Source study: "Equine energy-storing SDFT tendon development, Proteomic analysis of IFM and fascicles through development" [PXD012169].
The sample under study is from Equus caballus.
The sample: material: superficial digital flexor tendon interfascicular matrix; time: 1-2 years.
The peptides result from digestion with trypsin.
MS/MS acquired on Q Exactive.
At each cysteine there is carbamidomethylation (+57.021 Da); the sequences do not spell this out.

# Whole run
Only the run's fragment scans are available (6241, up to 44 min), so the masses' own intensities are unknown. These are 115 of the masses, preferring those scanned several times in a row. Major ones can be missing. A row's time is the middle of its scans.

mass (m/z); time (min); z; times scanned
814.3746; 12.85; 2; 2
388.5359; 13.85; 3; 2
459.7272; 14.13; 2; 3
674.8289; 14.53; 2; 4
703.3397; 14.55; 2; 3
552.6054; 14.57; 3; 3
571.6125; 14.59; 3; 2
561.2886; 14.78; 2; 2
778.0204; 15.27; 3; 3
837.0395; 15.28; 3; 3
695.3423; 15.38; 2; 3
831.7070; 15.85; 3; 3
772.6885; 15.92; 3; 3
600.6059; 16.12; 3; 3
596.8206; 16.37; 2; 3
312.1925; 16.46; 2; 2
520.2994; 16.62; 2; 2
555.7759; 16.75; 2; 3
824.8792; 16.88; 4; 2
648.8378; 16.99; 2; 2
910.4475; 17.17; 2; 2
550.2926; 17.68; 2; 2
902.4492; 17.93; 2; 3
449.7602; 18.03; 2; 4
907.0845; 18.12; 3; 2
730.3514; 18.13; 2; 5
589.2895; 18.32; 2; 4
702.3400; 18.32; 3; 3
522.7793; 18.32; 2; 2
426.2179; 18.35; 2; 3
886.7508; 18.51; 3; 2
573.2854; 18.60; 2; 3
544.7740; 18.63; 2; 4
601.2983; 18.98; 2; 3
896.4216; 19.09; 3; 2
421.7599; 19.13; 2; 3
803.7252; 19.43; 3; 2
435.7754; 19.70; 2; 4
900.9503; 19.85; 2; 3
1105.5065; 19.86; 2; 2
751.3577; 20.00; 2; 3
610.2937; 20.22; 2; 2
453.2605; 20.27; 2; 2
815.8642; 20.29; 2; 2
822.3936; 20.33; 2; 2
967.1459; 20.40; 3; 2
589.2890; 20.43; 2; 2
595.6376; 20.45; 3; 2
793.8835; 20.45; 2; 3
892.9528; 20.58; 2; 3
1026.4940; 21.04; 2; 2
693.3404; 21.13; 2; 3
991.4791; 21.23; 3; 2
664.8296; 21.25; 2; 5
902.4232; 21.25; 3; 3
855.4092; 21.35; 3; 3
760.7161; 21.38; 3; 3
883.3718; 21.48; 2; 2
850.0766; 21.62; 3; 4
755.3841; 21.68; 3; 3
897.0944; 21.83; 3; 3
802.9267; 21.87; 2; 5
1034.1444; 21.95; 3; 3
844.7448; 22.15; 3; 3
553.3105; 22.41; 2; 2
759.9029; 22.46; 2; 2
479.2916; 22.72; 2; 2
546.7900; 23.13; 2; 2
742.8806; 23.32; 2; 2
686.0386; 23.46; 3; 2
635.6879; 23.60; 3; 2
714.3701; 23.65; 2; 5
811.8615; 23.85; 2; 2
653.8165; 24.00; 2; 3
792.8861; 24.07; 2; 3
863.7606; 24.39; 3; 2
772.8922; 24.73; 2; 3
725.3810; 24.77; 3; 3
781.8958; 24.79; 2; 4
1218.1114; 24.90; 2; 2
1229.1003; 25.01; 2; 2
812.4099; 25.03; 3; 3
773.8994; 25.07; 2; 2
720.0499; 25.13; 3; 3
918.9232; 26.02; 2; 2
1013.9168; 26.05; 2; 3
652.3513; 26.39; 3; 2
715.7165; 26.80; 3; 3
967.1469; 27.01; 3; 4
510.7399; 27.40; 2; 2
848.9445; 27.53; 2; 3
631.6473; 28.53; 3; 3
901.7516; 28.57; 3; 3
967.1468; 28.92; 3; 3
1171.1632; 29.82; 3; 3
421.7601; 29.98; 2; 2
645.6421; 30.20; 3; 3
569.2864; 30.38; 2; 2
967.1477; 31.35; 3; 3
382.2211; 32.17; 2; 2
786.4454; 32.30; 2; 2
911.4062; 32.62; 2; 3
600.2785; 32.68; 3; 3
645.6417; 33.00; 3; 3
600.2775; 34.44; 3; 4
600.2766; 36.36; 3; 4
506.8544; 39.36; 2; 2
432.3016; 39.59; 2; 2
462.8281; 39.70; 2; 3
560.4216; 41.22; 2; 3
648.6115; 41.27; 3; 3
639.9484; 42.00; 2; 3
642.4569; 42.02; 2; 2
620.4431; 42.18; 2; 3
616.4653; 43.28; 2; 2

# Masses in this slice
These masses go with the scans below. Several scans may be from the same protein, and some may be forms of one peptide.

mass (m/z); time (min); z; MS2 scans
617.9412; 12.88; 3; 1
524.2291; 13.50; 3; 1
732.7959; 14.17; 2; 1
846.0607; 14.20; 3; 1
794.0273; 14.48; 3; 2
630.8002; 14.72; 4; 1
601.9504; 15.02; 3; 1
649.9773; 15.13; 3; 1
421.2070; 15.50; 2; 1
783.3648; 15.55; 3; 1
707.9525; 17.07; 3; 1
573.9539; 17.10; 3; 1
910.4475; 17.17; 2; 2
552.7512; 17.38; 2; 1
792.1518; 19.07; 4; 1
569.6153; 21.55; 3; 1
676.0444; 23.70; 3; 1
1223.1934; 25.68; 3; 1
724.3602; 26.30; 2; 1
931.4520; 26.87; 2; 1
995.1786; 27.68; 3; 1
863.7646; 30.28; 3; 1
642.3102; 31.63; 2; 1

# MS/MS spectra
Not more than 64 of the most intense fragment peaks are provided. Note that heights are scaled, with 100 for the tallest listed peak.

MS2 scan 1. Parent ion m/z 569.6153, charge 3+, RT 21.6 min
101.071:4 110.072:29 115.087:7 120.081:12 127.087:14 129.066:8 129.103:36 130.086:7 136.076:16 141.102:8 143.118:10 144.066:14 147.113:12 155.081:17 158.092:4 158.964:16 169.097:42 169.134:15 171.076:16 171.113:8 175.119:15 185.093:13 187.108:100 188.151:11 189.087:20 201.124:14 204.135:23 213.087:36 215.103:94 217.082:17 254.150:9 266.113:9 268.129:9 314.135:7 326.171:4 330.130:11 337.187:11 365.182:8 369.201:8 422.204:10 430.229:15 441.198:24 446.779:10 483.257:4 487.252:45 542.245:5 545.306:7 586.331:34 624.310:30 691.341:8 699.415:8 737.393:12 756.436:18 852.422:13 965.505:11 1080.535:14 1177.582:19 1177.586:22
What each peak is: 147.11 (y1); 204.14 (y2); 430.23 (y4); 487.25 (y5); 624.31 (y6); 737.39 (y7); 369.20 (y7^2+); 852.42 (y8); 965.51 (y9); 483.26 (y9^2+); 1080.54 (y10); 1177.59 (y11); 215.10 (b2); 129.10 (y1-18); 130.09 (y1-17); 187.11 (a2); 127.09 (internal GP-28); 155.08 (internal GP); 185.09 (internal PD-28); 189.09 (internal DT-28); 213.09 (internal PD); 217.08 (internal DT); 314.14 (internal DTP); 326.17 (internal PDI); 330.13 (internal DVD); 441.20 (internal PDID); 691.34 (internal PDIDIH); 110.07 (Imm-H)
Ranked matches:
1) VDVDTPDIDIHGPEGK | 0.99
From: AHNAK nucleoprotein (AHNAK, A0A3Q2HJF2)

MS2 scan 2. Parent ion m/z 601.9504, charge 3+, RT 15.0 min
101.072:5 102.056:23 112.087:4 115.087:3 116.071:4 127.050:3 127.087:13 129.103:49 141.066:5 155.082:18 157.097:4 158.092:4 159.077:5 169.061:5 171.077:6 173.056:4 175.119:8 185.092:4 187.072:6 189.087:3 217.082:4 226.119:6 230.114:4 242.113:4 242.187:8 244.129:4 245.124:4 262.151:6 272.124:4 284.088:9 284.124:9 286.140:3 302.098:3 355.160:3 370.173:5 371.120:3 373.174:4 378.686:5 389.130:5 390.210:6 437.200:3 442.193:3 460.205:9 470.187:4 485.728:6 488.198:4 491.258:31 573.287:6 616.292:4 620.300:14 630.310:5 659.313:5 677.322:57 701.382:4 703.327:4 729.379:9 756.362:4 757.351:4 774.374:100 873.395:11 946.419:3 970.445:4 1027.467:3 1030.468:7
What each peak is: 175.12 (y1); 262.15 (y2); 390.21 (y3); 491.26 (y4); 620.30 (y5); 677.32 (y6); 774.37 (y7); 946.42 (y9); 242.19 (b2); 573.29 (b5); 630.31 (b6); 729.38 (b7); 1030.47 (b10); 158.09 (y1-17); 245.12 (y2-17); 659.31 (y6-18); 756.36 (y7-18); 757.35 (y7-17); 378.69 (y7-18^2+); 701.38 (a7); 127.09 (internal PG-28); 129.10 (internal GV-28); 155.08 (internal PG); 157.10 (internal GV); 159.08 (internal EG-28); 169.06 (internal EG-18); 173.06 (internal DG); 187.07 (internal EG); 189.09 (internal SE-28); 217.08 (internal SE); 230.11 (internal TQ); 272.12 (internal DGV); 284.09 (internal EDG-18); 284.12 (internal PGE); 286.14 (internal GVE); 302.10 (internal EDG); 389.13 (internal SEDG); 460.21 (internal KSED); 101.07 (Imm-Q); 102.06 (Imm-E); 112.09 (Imm-R-17)
Ranked matches:
1) LKSEDGVEGDPGETQSR | 0.99
From: AHNAK nucleoprotein (AHNAK, A0A3Q2HJF2)

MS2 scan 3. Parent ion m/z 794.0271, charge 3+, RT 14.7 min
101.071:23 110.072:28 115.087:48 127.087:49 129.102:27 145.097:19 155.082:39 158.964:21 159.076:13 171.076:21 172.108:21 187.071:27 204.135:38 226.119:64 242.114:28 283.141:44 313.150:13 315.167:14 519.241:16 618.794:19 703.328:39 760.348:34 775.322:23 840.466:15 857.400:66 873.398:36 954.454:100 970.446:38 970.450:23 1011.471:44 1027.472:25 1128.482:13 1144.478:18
What each peak is: no ion series assigned
Ranked matches: not identified

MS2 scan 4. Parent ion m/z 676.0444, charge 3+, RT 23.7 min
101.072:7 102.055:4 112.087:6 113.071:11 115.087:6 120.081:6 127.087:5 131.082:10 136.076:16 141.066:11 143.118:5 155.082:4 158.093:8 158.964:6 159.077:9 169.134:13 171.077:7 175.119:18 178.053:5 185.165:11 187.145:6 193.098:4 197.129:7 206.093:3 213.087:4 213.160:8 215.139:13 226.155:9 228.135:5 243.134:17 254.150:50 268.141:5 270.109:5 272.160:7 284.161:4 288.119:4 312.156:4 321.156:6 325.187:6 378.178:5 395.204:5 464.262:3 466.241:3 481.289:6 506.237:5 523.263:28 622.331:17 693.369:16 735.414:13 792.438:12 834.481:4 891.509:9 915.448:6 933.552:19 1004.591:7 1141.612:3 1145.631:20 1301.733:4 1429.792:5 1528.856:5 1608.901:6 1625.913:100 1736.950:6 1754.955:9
What each peak is: 175.12 (y1); 395.20 (y3); 466.24 (y4); 523.26 (y5); 622.33 (y6); 735.41 (y7); 834.48 (y8); 933.55 (y9); 1145.63 (y11); 1301.73 (y12); 1429.79 (y13); 1528.86 (y14); 1625.91 (y15); 1754.96 (y16); 159.08 (b2); 272.16 (b3); 158.09 (y1-17); 321.16 (y2-17); 378.18 (y3-17); 506.24 (y5-17); 1736.95 (y16-18); 141.07 (b2-18); 254.15 (b3-18); 131.08 (a2); 169.13 (internal PV-28); 185.17 (internal VL-28); 187.15 (internal TL-28); 197.13 (internal PV); 213.09 (internal PD); 213.16 (internal VL); 215.14 (internal TL); 228.14 (internal VQ); 243.13 (internal LE); 312.16 (internal PDV); 325.19 (internal PVQ); 481.29 (internal PVQR); 693.37 (internal PVQRPD); 101.07 (Imm-Q); 102.06 (Imm-E); 112.09 (Imm-R-17); 136.08 (Imm-Y)
Ranked matches:
1) GTLEPVQRPDVVLVGAGYR | 0.99
From: Basement membrane-specific heparan sulfate proteoglycan core protein (HSPG2, F7C0I7)

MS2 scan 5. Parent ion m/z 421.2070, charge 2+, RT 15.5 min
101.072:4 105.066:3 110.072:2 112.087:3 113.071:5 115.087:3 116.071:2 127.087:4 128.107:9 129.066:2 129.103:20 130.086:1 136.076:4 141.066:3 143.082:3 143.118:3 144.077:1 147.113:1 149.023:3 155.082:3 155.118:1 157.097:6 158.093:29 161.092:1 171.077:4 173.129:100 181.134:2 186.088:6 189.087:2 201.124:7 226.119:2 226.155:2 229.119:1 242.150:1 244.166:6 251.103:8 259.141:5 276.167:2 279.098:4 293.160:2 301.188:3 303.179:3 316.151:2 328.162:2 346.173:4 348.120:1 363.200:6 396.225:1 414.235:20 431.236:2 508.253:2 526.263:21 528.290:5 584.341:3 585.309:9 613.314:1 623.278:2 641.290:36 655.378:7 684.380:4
What each peak is: 276.17 (y2); 363.20 (y3); 526.26 (y4); 641.29 (y5); 201.12 (b2); 316.15 (b3); 158.09 (y1-17); 259.14 (y2-17); 346.17 (y3-17); 508.25 (y4-18); 623.28 (y5-18); 173.13 (a2); 161.09 (internal ST-28); 171.08 (internal ST-18); 189.09 (internal ST); 229.12 (internal ID); 251.10 (internal YS); 279.10 (internal DY); 112.09 (Imm-R-17); 136.08 (Imm-Y)
Ranked matches:
1) SIDYSTR | 0.90
From: Basement membrane-specific heparan sulfate proteoglycan core protein (HSPG2, F7C0I7)
Another precursor seems to contribute: GVVGPQGAR/2 at m/z 420.74, with 157.10 (b2); 303.18 (y3); 431.24 (y4); 528.29 (y5); 585.31 (y6); 684.38 (y7)

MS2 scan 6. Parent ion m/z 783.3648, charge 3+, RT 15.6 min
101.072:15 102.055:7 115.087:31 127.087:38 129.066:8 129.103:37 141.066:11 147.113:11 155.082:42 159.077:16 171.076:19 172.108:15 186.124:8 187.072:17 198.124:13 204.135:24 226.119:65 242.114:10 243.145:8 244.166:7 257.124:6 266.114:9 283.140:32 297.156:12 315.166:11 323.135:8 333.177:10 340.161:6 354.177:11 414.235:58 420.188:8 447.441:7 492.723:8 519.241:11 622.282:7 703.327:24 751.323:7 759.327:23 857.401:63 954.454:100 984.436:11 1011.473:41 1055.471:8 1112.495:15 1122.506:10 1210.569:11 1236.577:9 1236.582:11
What each peak is: 147.11 (y1); 204.14 (y2); 333.18 (y3); 519.24 (y5); 703.33 (y7); 857.40 (y9); 954.45 (y10); 1011.47 (y11); 1236.58 (y13); 187.07 (b2); 759.33 (b8); 984.44 (b11); 492.72 (b11^2+); 1055.47 (b12); 1112.50 (b13); 129.10 (y1-18); 186.12 (y2-18); 315.17 (y3-18); 1122.51 (y12-17); 159.08 (a2); 127.09 (internal PG-28); 129.07 (internal GA); 155.08 (internal PG); 198.12 (internal PQ-28); 226.12 (internal PQ); 242.11 (internal GPS); 243.15 (internal NK); 257.12 (internal GAAG); 283.14 (internal GPQ); 297.16 (internal PGAA); 340.16 (internal GPQG); 354.18 (internal AGPQ); 101.07 (Imm-Q); 102.06 (Imm-E)
Ranked matches:
1) GESGNKGEPGAAGPQGPPGPSGEEGK | 0.99
From: Collagen type I alpha 2 chain (COL1A2, F6RTI8)

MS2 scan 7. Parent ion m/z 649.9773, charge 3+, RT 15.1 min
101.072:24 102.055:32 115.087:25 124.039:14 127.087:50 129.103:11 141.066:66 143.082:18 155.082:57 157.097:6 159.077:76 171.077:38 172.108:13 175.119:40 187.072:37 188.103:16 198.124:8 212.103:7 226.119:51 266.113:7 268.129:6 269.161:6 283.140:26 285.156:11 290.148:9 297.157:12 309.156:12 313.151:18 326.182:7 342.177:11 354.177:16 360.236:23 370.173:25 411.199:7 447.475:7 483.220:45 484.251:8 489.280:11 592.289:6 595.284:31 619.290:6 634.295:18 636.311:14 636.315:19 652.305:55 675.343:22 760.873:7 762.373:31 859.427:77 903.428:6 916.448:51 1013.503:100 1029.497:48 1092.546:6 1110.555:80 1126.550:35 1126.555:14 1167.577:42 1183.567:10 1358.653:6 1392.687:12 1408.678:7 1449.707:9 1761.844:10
What each peak is: 175.12 (y1); 360.24 (y3); 489.28 (y4); 675.34 (y6); 762.37 (y7); 859.43 (y8); 916.45 (y9); 1013.50 (y10); 1110.56 (y11); 1167.58 (y12); 1392.69 (y14); 1449.71 (y15); 760.87 (y16^2+); 1761.84 (y19); 187.07 (b2); 172.11 (y3-17^2+); 1092.55 (y11-18); 159.08 (a2); 115.09 (internal AA-28); 127.09 (internal GP-28); 143.08 (internal AA); 155.08 (internal GP); 171.08 (internal P(ox)G); 198.12 (internal PQ-28); 226.12 (internal PQ); 283.14 (internal GPQ); 297.16 (internal AAGP); 309.16 (internal GPPG); 313.15 (internal P(ox)GAA); 354.18 (internal AGPQ); 370.17 (internal P(ox)GAAG); 101.07 (Imm-Q); 102.06 (Imm-E)
Ranked matches:
1) GEP(ox)GAAGPQGPPGPSGEEGKR | 0.40
2) GEPGAAGPQGPP(ox)GPSGEEGKR | 0.30
From: Collagen type I alpha 2 chain (COL1A2, F6RTI8), if the peptide is right

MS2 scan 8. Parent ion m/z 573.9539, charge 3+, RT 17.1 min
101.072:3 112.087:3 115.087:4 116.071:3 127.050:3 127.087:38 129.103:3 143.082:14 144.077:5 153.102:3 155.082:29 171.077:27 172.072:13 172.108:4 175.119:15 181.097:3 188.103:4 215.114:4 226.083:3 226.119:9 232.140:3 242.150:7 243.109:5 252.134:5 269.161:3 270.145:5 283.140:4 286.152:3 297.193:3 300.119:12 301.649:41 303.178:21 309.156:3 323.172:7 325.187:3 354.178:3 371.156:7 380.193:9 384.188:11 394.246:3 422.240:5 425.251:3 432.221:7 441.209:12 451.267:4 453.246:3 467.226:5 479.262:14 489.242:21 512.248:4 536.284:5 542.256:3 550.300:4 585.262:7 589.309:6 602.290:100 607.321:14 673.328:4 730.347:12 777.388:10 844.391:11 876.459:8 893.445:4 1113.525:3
What each peak is: 175.12 (y1); 232.14 (y2); 303.18 (y3); 432.22 (y4); 489.24 (y5); 602.29 (y6); 301.65 (y6^2+); 673.33 (y7); 730.35 (y8); 844.39 (y9); 1113.53 (y12); 155.08 (b2); 252.13 (b3); 309.16 (b4); 380.19 (b5); 479.26 (b6); 536.28 (b7); 607.32 (b8); 777.39 (b10); 876.46 (b11); 215.11 (y2-17); 286.15 (y3-17); 585.26 (y6-17); 589.31 (b8-18); 127.09 (a2); 451.27 (a6); 143.08 (internal P(ox)G-28); 144.08 (internal NG-28); 171.08 (internal P(ox)G); 172.07 (internal NG); 226.12 (internal PGA); 243.11 (internal NGA); 270.15 (internal P(ox)GV); 300.12 (internal P(ox)GE); 323.17 (internal PPGA); 325.19 (internal PGAV); 371.16 (internal AP(ox)GE); 384.19 (internal P(ox)GVN); 422.24 (internal PPGAV); 441.21 (internal P(ox)GVNG); 453.25 (internal PGAVGA); 512.25 (internal P(ox)GVNGA); 112.09 (Imm-R-17)
Ranked matches:
1) GPPGAVGAP(ox)GVNGAP(ox)GEAGR | 0.75
From: Collagen type I alpha 2 chain (COL1A2, F6RTI8), if the peptide is right

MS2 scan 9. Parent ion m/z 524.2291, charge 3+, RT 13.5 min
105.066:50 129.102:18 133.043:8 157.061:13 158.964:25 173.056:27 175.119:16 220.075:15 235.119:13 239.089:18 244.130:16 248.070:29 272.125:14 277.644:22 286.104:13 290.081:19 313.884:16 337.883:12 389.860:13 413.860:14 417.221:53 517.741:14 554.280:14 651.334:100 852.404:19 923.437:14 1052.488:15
What each peak is: 175.12 (y1); 417.22 (y4); 554.28 (y5); 277.64 (y5^2+); 651.33 (y6); 852.40 (y8); 923.44 (y9); 1052.49 (y10); 173.06 (b2); 272.13 (b3); 517.74 (y10-18^2+); 244.13 (a3); 220.08 (internal SC-28); 235.12 (internal PH); 248.07 (internal SC); 290.08 (internal CE); 133.04 (Imm-C(cam))
Ranked matches:
1) DGVSCEASNPHGNAR | 0.99
From: Basal cell adhesion molecule (BCAM, A0A9L0SUV9)

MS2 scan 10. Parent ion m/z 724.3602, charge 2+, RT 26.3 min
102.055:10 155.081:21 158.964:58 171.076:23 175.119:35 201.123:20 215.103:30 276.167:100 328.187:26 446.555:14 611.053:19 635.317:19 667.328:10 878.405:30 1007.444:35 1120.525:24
What each peak is: 175.12 (y1); 276.17 (y2); 635.32 (y5); 878.41 (y7); 1007.44 (y8); 1120.53 (y9); 215.10 (b2); 328.19 (b3); 667.33 (b6-17); 102.06 (Imm-E)
Ranked matches:
1) VDILENEIMDTR | 0.99
From: Glutathione S-transferase (F6Z2I7)

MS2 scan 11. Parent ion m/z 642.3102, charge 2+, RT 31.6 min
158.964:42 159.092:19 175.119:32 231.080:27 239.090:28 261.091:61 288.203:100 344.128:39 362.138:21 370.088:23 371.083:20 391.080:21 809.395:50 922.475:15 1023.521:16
What each peak is: 175.12 (y1); 288.20 (y2); 809.40 (y6); 922.48 (y7); 1023.52 (y8); 261.09 (b2); 362.14 (b3); 344.13 (b3-18); 159.09 (Imm-W)
Ranked matches:
1) (ac)-AM(ox)TLGYWDIR | 0.99
From: Glutathione S-transferase (F6Z2I7)

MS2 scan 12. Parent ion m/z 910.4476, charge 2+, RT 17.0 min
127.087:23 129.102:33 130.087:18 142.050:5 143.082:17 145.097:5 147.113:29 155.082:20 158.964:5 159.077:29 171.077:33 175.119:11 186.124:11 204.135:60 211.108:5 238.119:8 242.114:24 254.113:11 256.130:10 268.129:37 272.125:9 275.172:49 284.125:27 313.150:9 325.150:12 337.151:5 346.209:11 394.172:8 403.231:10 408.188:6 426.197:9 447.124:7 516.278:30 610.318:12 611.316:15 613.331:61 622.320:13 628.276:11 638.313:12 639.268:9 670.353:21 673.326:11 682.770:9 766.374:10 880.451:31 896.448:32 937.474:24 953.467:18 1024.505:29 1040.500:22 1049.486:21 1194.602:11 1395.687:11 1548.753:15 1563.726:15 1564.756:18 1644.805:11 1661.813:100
What each peak is: 147.11 (y1); 204.14 (y2); 275.17 (y3); 346.21 (y4); 403.23 (y5); 516.28 (y6); 613.33 (y7); 670.35 (y8); 880.45 (y10); 937.47 (y11); 1024.51 (y12); 1194.60 (y14); 1564.76 (y18); 1661.81 (y19); 159.08 (b2); 256.13 (b3); 426.20 (b5); 129.10 (y1-18); 130.09 (y1-17); 186.12 (y2-18); 766.37 (y9-17); 238.12 (b3-18); 408.19 (b5-18); 127.09 (internal GP-28); 143.08 (internal AA); 155.08 (internal GP); 171.08 (internal P(ox)G); 211.11 (internal PP(ox)); 242.11 (internal SGP); 268.13 (internal GPP(ox)); 284.13 (internal P(ox)GP(ox)); 313.15 (internal P(ox)GAA); 325.15 (internal GPP(ox)G)
Ranked matches:
1) TGPP(ox)GP(ox)SGISGPP(ox)GPP(ox)GAAGK | 0.65
2) TGPP(ox)GPSGISGP(ox)P(ox)GPP(ox)GAAGK | 0.05
From: Collagen type I alpha 2 chain (COL1A2, F6RTI8), if the peptide is right

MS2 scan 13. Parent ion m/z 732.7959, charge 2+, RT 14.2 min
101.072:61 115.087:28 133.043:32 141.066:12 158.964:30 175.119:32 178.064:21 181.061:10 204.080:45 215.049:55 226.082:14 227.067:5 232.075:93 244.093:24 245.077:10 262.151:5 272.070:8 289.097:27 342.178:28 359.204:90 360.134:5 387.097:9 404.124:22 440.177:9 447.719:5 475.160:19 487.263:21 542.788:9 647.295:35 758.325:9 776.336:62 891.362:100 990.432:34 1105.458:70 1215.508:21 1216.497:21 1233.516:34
What each peak is: 175.12 (y1); 262.15 (y2); 359.20 (y3); 487.26 (y4); 647.30 (y5); 776.34 (y6); 891.36 (y7); 990.43 (y8); 1105.46 (y9); 1233.52 (y10); 232.08 (b2); 360.13 (b3); 475.16 (b4); 342.18 (y3-17); 758.33 (y6-18); 1215.51 (y10-18); 1216.50 (y10-17); 204.08 (a2); 227.07 (internal DE-18); 244.09 (internal QD); 245.08 (internal DE); 289.10 (internal CQ); 404.12 (internal CQD); 101.07 (Imm-Q); 133.04 (Imm-C(cam))
Ranked matches:
1) ACQDVDECQPSR | 0.99
From: Nidogen-1 (NID1, F6XH19)

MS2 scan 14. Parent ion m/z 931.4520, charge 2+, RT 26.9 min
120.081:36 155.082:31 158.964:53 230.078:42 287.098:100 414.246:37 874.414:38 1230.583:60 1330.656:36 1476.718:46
What each peak is: 414.25 (y4); 874.41 (y8); 1230.58 (y11); 1476.72 (y13); 230.08 (b2); 287.10 (b3); 120.08 (Imm-F)
Ranked matches:
1) DNGVFVQEVMQNSPAAR | 0.90
From: AHNAK nucleoprotein (AHNAK, A0A3Q2HJF2)

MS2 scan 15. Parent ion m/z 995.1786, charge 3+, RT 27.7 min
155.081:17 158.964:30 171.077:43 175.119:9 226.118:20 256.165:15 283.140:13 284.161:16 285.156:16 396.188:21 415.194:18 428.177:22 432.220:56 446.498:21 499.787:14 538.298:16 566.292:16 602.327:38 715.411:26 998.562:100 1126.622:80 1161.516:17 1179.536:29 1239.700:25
What each peak is: 175.12 (y1); 432.22 (y4); 602.33 (y6); 715.41 (y7); 998.56 (y10); 499.79 (y10^2+); 1126.62 (y12); 1239.70 (y13); 155.08 (b2); 428.18 (b5); 1179.54 (b14); 415.19 (y4-17); 1161.52 (b14-18); 171.08 (internal P(ox)G); 226.12 (internal PQ); 283.14 (internal GPQ); 284.16 (internal P(ox)GI); 396.19 (internal P(ox)GPQ); 566.29 (internal P(ox)GPQGL)
Ranked matches:
1) GPSGEP(ox)GTAGPPGTP(ox)GPQGLLGAP(ox)GILGLP(ox)GSR | 0.15
2) GPSGEPGTAGPP(ox)GTP(ox)GPQGLLGAP(ox)GILGLP(ox)GSR | 0.15
From: Collagen type I alpha 2 chain (COL1A2, F6RTI8), if the peptide is right

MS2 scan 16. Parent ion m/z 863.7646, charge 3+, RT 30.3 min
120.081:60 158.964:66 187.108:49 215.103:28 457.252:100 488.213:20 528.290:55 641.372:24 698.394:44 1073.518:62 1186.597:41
What each peak is: 457.25 (y4); 528.29 (y5); 641.37 (y6); 698.39 (y7); 1073.52 (y10); 1186.60 (y11); 215.10 (b2); 488.21 (b5-18); 187.11 (a2); 120.08 (Imm-F)
Ranked matches:
1) DVFGSIAGSDQLNVISCQGLAPQGR | 0.90
From: Collagen alpha-1(VI) chain (COL6A1, A0A3Q2KM06)

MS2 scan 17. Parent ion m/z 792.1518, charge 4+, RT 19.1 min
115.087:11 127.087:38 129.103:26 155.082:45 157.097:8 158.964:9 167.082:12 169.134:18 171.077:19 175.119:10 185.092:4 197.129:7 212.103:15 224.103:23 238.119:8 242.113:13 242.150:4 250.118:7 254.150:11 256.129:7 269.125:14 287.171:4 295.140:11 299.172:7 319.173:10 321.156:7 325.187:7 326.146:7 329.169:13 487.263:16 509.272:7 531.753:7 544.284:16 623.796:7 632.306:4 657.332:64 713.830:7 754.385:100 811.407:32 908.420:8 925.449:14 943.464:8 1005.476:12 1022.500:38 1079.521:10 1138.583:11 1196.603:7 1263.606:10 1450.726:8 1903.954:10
What each peak is: 175.12 (y1); 319.17 (y3); 487.26 (y5); 544.28 (y6); 657.33 (y7); 329.17 (y7^2+); 754.39 (y8); 811.41 (y9); 925.45 (y10); 1022.50 (y11); 1079.52 (y12); 1263.61 (y14); 632.31 (y14^2+); 287.17 (b3); 1138.58 (b12); 1450.73 (b16); 908.42 (y10-17); 1005.48 (y11-17); 531.75 (y12-17^2+); 623.80 (y14-17^2+); 127.09 (internal GP-28); 129.10 (internal VG-28); 155.08 (internal GP); 157.10 (internal VG); 167.08 (internal PS-18); 169.13 (internal PV-28); 171.08 (internal GP(ox)); 185.09 (internal PS); 197.13 (internal PV); 212.10 (internal PN); 224.10 (internal GPS-18); 238.12 (internal GPT-18); 242.11 (internal GPS); 254.15 (internal VGP); 256.13 (internal GPT); 269.13 (internal GPN); 299.17 (internal VGAA); 325.19 (internal PVGA); 326.15 (internal GPNG); 509.27 (internal PTGPVG)
Ranked matches:
1) GTKGPKGENGP(ox)VGPTGPVGAAGPSGPNGPP(ox)GPAGSR | 0.15
2) GTKGP(ox)KGENGPVGPTGPVGAAGPSGPNGPP(ox)GPAGSR | 0.15
From: Collagen type I alpha 2 chain (COL1A2, F6RTI8), if the peptide is right

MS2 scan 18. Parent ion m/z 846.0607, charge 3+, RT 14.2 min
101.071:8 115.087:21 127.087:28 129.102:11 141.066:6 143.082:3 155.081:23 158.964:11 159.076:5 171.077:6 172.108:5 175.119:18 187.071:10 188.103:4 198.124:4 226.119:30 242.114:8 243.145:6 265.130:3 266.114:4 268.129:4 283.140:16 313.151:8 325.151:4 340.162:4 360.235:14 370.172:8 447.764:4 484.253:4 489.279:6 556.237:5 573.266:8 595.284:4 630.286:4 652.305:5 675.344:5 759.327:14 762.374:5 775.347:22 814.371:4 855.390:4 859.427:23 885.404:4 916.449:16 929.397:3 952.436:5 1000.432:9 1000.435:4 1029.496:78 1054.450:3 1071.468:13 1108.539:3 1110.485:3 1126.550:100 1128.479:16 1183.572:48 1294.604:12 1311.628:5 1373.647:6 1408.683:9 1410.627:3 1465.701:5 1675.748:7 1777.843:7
What each peak is: 175.12 (y1); 360.24 (y3); 489.28 (y4); 675.34 (y6); 762.37 (y7); 859.43 (y8); 916.45 (y9); 1029.50 (y10); 1126.55 (y11); 1183.57 (y12); 1311.63 (y13); 1408.68 (y14); 1465.70 (y15); 1777.84 (y19); 187.07 (b2); 573.27 (b6); 630.29 (b7); 759.33 (b8); 929.40 (b10); 1000.43 (b11); 1071.47 (b12); 1410.63 (b16); 172.11 (y3-17^2+); 1108.54 (y11-18); 1294.60 (y13-17); 556.24 (b6-17); 1054.45 (b12-17); 1110.49 (b13-18); 159.08 (a2); 115.09 (internal AA-28); 127.09 (internal GP-28); 143.08 (internal AA); 155.08 (internal GP); 171.08 (internal P(ox)G); 198.12 (internal PQ-28); 226.12 (internal PQ); 242.11 (internal P(ox)GA); 243.15 (internal NK); 268.13 (internal GPP(ox)); 283.14 (internal GPQ); 313.15 (internal P(ox)GAA); 325.15 (internal GPP(ox)G); 340.16 (internal GPQG); 370.17 (internal P(ox)GAAG); 101.07 (Imm-Q)
Ranked matches:
1) GESGNKGEP(ox)GAAGPQGPP(ox)GPSGEEGKR | 0.75
From: Collagen type I alpha 2 chain (COL1A2, F6RTI8), if the peptide is right

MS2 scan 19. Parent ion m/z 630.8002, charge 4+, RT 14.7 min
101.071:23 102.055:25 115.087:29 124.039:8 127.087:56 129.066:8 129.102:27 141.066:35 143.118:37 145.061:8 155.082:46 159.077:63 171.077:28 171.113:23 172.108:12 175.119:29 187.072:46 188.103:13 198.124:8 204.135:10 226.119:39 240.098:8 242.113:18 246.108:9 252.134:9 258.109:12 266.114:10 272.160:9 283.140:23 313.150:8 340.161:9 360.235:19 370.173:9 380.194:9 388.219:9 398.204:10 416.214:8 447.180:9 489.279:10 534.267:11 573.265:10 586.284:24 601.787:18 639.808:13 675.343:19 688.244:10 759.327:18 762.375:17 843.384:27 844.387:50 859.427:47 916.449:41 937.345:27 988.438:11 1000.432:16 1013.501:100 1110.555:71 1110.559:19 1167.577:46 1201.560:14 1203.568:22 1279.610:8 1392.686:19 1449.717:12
What each peak is: 175.12 (y1); 360.24 (y3); 489.28 (y4); 675.34 (y6); 762.38 (y7); 859.43 (y8); 916.45 (y9); 1013.50 (y10); 1110.56 (y11); 1167.58 (y12); 1392.69 (y14); 1449.72 (y15); 187.07 (b2); 573.27 (b6); 759.33 (b8); 1000.43 (b11); 172.11 (y3-17^2+); 639.81 (y13-17^2+); 159.08 (a2); 246.11 (a3); 127.09 (internal GP-28); 129.07 (internal GA); 145.06 (internal SG); 155.08 (internal GP); 171.08 (internal P(ox)G); 198.12 (internal PQ-28); 226.12 (internal PQ); 242.11 (internal P(ox)GA); 252.13 (internal GPP); 283.14 (internal GPQ); 313.15 (internal P(ox)GAA); 340.16 (internal GPQG); 370.17 (internal P(ox)GAAG); 380.19 (internal PQGP); 534.27 (internal PQGPPG); 101.07 (Imm-Q); 102.06 (Imm-E)
Ranked matches:
1) GESGNKGEP(ox)GAAGPQGPPGPSGEEGKR | 0.70
From: Collagen type I alpha 2 chain (COL1A2, F6RTI8), if the peptide is right

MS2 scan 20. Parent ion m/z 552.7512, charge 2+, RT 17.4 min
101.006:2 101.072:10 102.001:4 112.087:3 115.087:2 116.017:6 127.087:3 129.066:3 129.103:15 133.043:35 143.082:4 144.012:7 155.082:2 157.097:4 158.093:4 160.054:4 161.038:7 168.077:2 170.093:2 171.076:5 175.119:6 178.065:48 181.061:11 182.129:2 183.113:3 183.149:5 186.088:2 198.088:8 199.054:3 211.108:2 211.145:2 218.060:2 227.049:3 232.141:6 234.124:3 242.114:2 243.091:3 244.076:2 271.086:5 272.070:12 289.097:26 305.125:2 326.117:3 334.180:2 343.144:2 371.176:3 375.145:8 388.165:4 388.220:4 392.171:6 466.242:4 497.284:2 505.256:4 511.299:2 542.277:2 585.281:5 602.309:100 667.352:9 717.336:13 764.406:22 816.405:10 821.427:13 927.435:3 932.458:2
What each peak is: 175.12 (y1); 232.14 (y2); 392.17 (y3); 505.26 (y4); 602.31 (y5); 717.34 (y6); 816.41 (y7); 289.10 (b2); 388.17 (b3); 158.09 (y1-17); 375.15 (y3-17); 585.28 (y5-17); 927.44 (y8-17); 271.09 (b2-18); 272.07 (b2-17); 133.04 (a1); 183.15 (internal PI-28); 211.15 (internal PI); 218.06 (internal CG); 371.18 (internal PIC); 101.07 (Imm-Q); 112.09 (Imm-R-17)
Ranked matches:
1) CQVDPICGR | 0.99
From: Fibrillin-1 (FBN1, F7CKI7)

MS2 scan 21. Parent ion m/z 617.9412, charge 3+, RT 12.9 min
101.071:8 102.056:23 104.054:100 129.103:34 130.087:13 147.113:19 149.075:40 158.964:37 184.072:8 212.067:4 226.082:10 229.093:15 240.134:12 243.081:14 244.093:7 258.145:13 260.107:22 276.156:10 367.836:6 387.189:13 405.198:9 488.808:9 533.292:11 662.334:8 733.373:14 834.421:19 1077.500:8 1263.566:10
What each peak is: 147.11 (y1); 276.16 (y2); 405.20 (y3); 533.29 (y4); 662.33 (y5); 733.37 (y6); 834.42 (y7); 1077.50 (y9); 1263.57 (y11); 260.11 (b2); 129.10 (y1-18); 130.09 (y1-17); 258.15 (y2-18); 387.19 (y3-18); 243.08 (b2-17); 226.08 (internal EN-18); 229.09 (internal NN); 244.09 (internal EN); 101.07 (Imm-Q); 102.06 (Imm-E); 104.05 (Imm-M)
Ranked matches:
1) MQNNTGENETAEKEEK | 0.99
From: Caldesmon 1 (CALD1, A0A3Q2HWP2)

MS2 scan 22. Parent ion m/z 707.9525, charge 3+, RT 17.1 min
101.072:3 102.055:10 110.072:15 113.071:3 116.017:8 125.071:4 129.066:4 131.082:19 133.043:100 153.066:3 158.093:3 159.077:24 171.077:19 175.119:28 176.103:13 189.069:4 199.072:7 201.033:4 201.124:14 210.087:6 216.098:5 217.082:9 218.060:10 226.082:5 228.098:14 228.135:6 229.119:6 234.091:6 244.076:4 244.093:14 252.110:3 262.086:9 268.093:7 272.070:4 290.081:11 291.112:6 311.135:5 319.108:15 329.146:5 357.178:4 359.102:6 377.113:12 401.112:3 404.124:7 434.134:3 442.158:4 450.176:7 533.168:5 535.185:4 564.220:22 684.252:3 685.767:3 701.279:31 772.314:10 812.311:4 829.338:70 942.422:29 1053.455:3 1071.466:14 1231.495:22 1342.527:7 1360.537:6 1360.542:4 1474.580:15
What each peak is: 175.12 (y1); 450.18 (y3); 564.22 (y4); 701.28 (y5); 772.31 (y6); 829.34 (y7); 942.42 (y8); 1071.47 (y9); 1231.50 (y10); 1360.54 (y11); 1474.58 (y12); 159.08 (b2); 319.11 (b3); 535.19 (b5); 158.09 (y1-17); 684.25 (y5-17); 812.31 (y7-17); 1053.46 (y9-18); 1342.53 (y11-18); 131.08 (a2); 291.11 (a3); 101.07 (internal GA-28); 129.07 (internal GA); 199.07 (internal TD-18); 201.12 (internal DI-28); 216.10 (internal NE-28); 217.08 (internal TD); 218.06 (internal GC); 226.08 (internal NE-18); 228.14 (internal IN); 229.12 (internal DI); 234.09 (internal CT-28); 244.08 (internal CT-18); 244.09 (internal NE); 252.11 (internal HN); 262.09 (internal CT); 272.07 (internal EC-18); 290.08 (internal EC); 357.18 (internal INE); 359.10 (internal CTD-18); 377.11 (internal CTD); 404.12 (internal NEC); 434.13 (internal GCTD); 533.17 (internal NECE); 102.06 (Imm-E); 110.07 (Imm-H); 133.04 (Imm-C(cam))
Ranked matches:
1) TGCTDINECEIGAHNCDR | 0.99
From: Fibrillin-1 (FBN1, F7CKI7)

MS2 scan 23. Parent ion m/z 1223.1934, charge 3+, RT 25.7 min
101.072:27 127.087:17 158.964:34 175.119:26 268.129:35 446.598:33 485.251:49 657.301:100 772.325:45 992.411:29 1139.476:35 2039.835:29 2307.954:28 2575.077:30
What each peak is: no ion series assigned
Ranked matches: unassigned

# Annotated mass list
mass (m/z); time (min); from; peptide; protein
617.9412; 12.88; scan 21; MQNNTGENETAEKEEK; CALD1
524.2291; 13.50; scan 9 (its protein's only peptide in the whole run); DGVSCEASNPHGNAR; BCAM (rests on one peptide)
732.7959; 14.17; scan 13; ACQDVDECQPSR; NID1
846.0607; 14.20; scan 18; GESGNKGEP(ox)GAAGPQGPP(ox)GPSGEEGKR (uncertain); COL1A2, if the peptide is right
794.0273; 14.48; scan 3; unknown; -
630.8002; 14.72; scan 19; GESGNKGEP(ox)GAAGPQGPPGPSGEEGKR (uncertain); COL1A2, if the peptide is right
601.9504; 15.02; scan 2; LKSEDGVEGDPGETQSR; AHNAK
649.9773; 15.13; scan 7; GEP(ox)GAAGPQGPPGPSGEEGKR (only a guess); COL1A2, if the peptide is right
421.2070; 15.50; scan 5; SIDYSTR; HSPG2
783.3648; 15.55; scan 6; GESGNKGEPGAAGPQGPPGPSGEEGK; COL1A2
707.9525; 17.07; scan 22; TGCTDINECEIGAHNCDR; FBN1
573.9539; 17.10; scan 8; GPPGAVGAP(ox)GVNGAP(ox)GEAGR (uncertain); COL1A2, if the peptide is right
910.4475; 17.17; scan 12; TGPP(ox)GP(ox)SGISGPP(ox)GPP(ox)GAAGK (uncertain); COL1A2, if the peptide is right
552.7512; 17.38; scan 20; CQVDPICGR; FBN1
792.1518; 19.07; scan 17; GTKGPKGENGP(ox)VGPTGPVGAAGPSGPNGPP(ox)GPAGSR (only a guess); COL1A2, if the peptide is right
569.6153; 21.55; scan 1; VDVDTPDIDIHGPEGK; AHNAK
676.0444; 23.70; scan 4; GTLEPVQRPDVVLVGAGYR; HSPG2
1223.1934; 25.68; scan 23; unknown; -
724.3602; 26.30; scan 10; VDILENEIMDTR; Glutathione S-transferase (F6Z2I7)
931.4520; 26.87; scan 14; DNGVFVQEVMQNSPAAR; AHNAK
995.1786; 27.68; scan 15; GPSGEP(ox)GTAGPPGTP(ox)GPQGLLGAP(ox)GILGLP(ox)GSR (only a guess); COL1A2, if the peptide is right
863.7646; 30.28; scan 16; DVFGSIAGSDQLNVISCQGLAPQGR; COL6A1
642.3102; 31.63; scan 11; (ac)-AM(ox)TLGYWDIR; Glutathione S-transferase (F6Z2I7)

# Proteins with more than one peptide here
- Scans 1, 2 and 14: 3 peptides of AHNAK nucleoprotein (AHNAK, A0A3Q2HJF2). These scans cover residues 30-46, 134-150 and 4085-4100 of its 5885 residues.
- Scans 4 and 5: 2 peptides of Basement membrane-specific heparan sulfate proteoglycan core protein (HSPG2, F7C0I7). These scans cover residues 93-99 and 625-643 of its 4423 residues.
- Scans 10 and 11: 2 peptides of Glutathione S-transferase (F6Z2I7). These scans cover residues 2-11 and 179-190 of its 300 residues.
- Scans 20 and 22: 2 peptides of Fibrillin-1 (FBN1, F7CKI7). These scans cover residues 893-901 and 1321-1338 of its 2874 residues.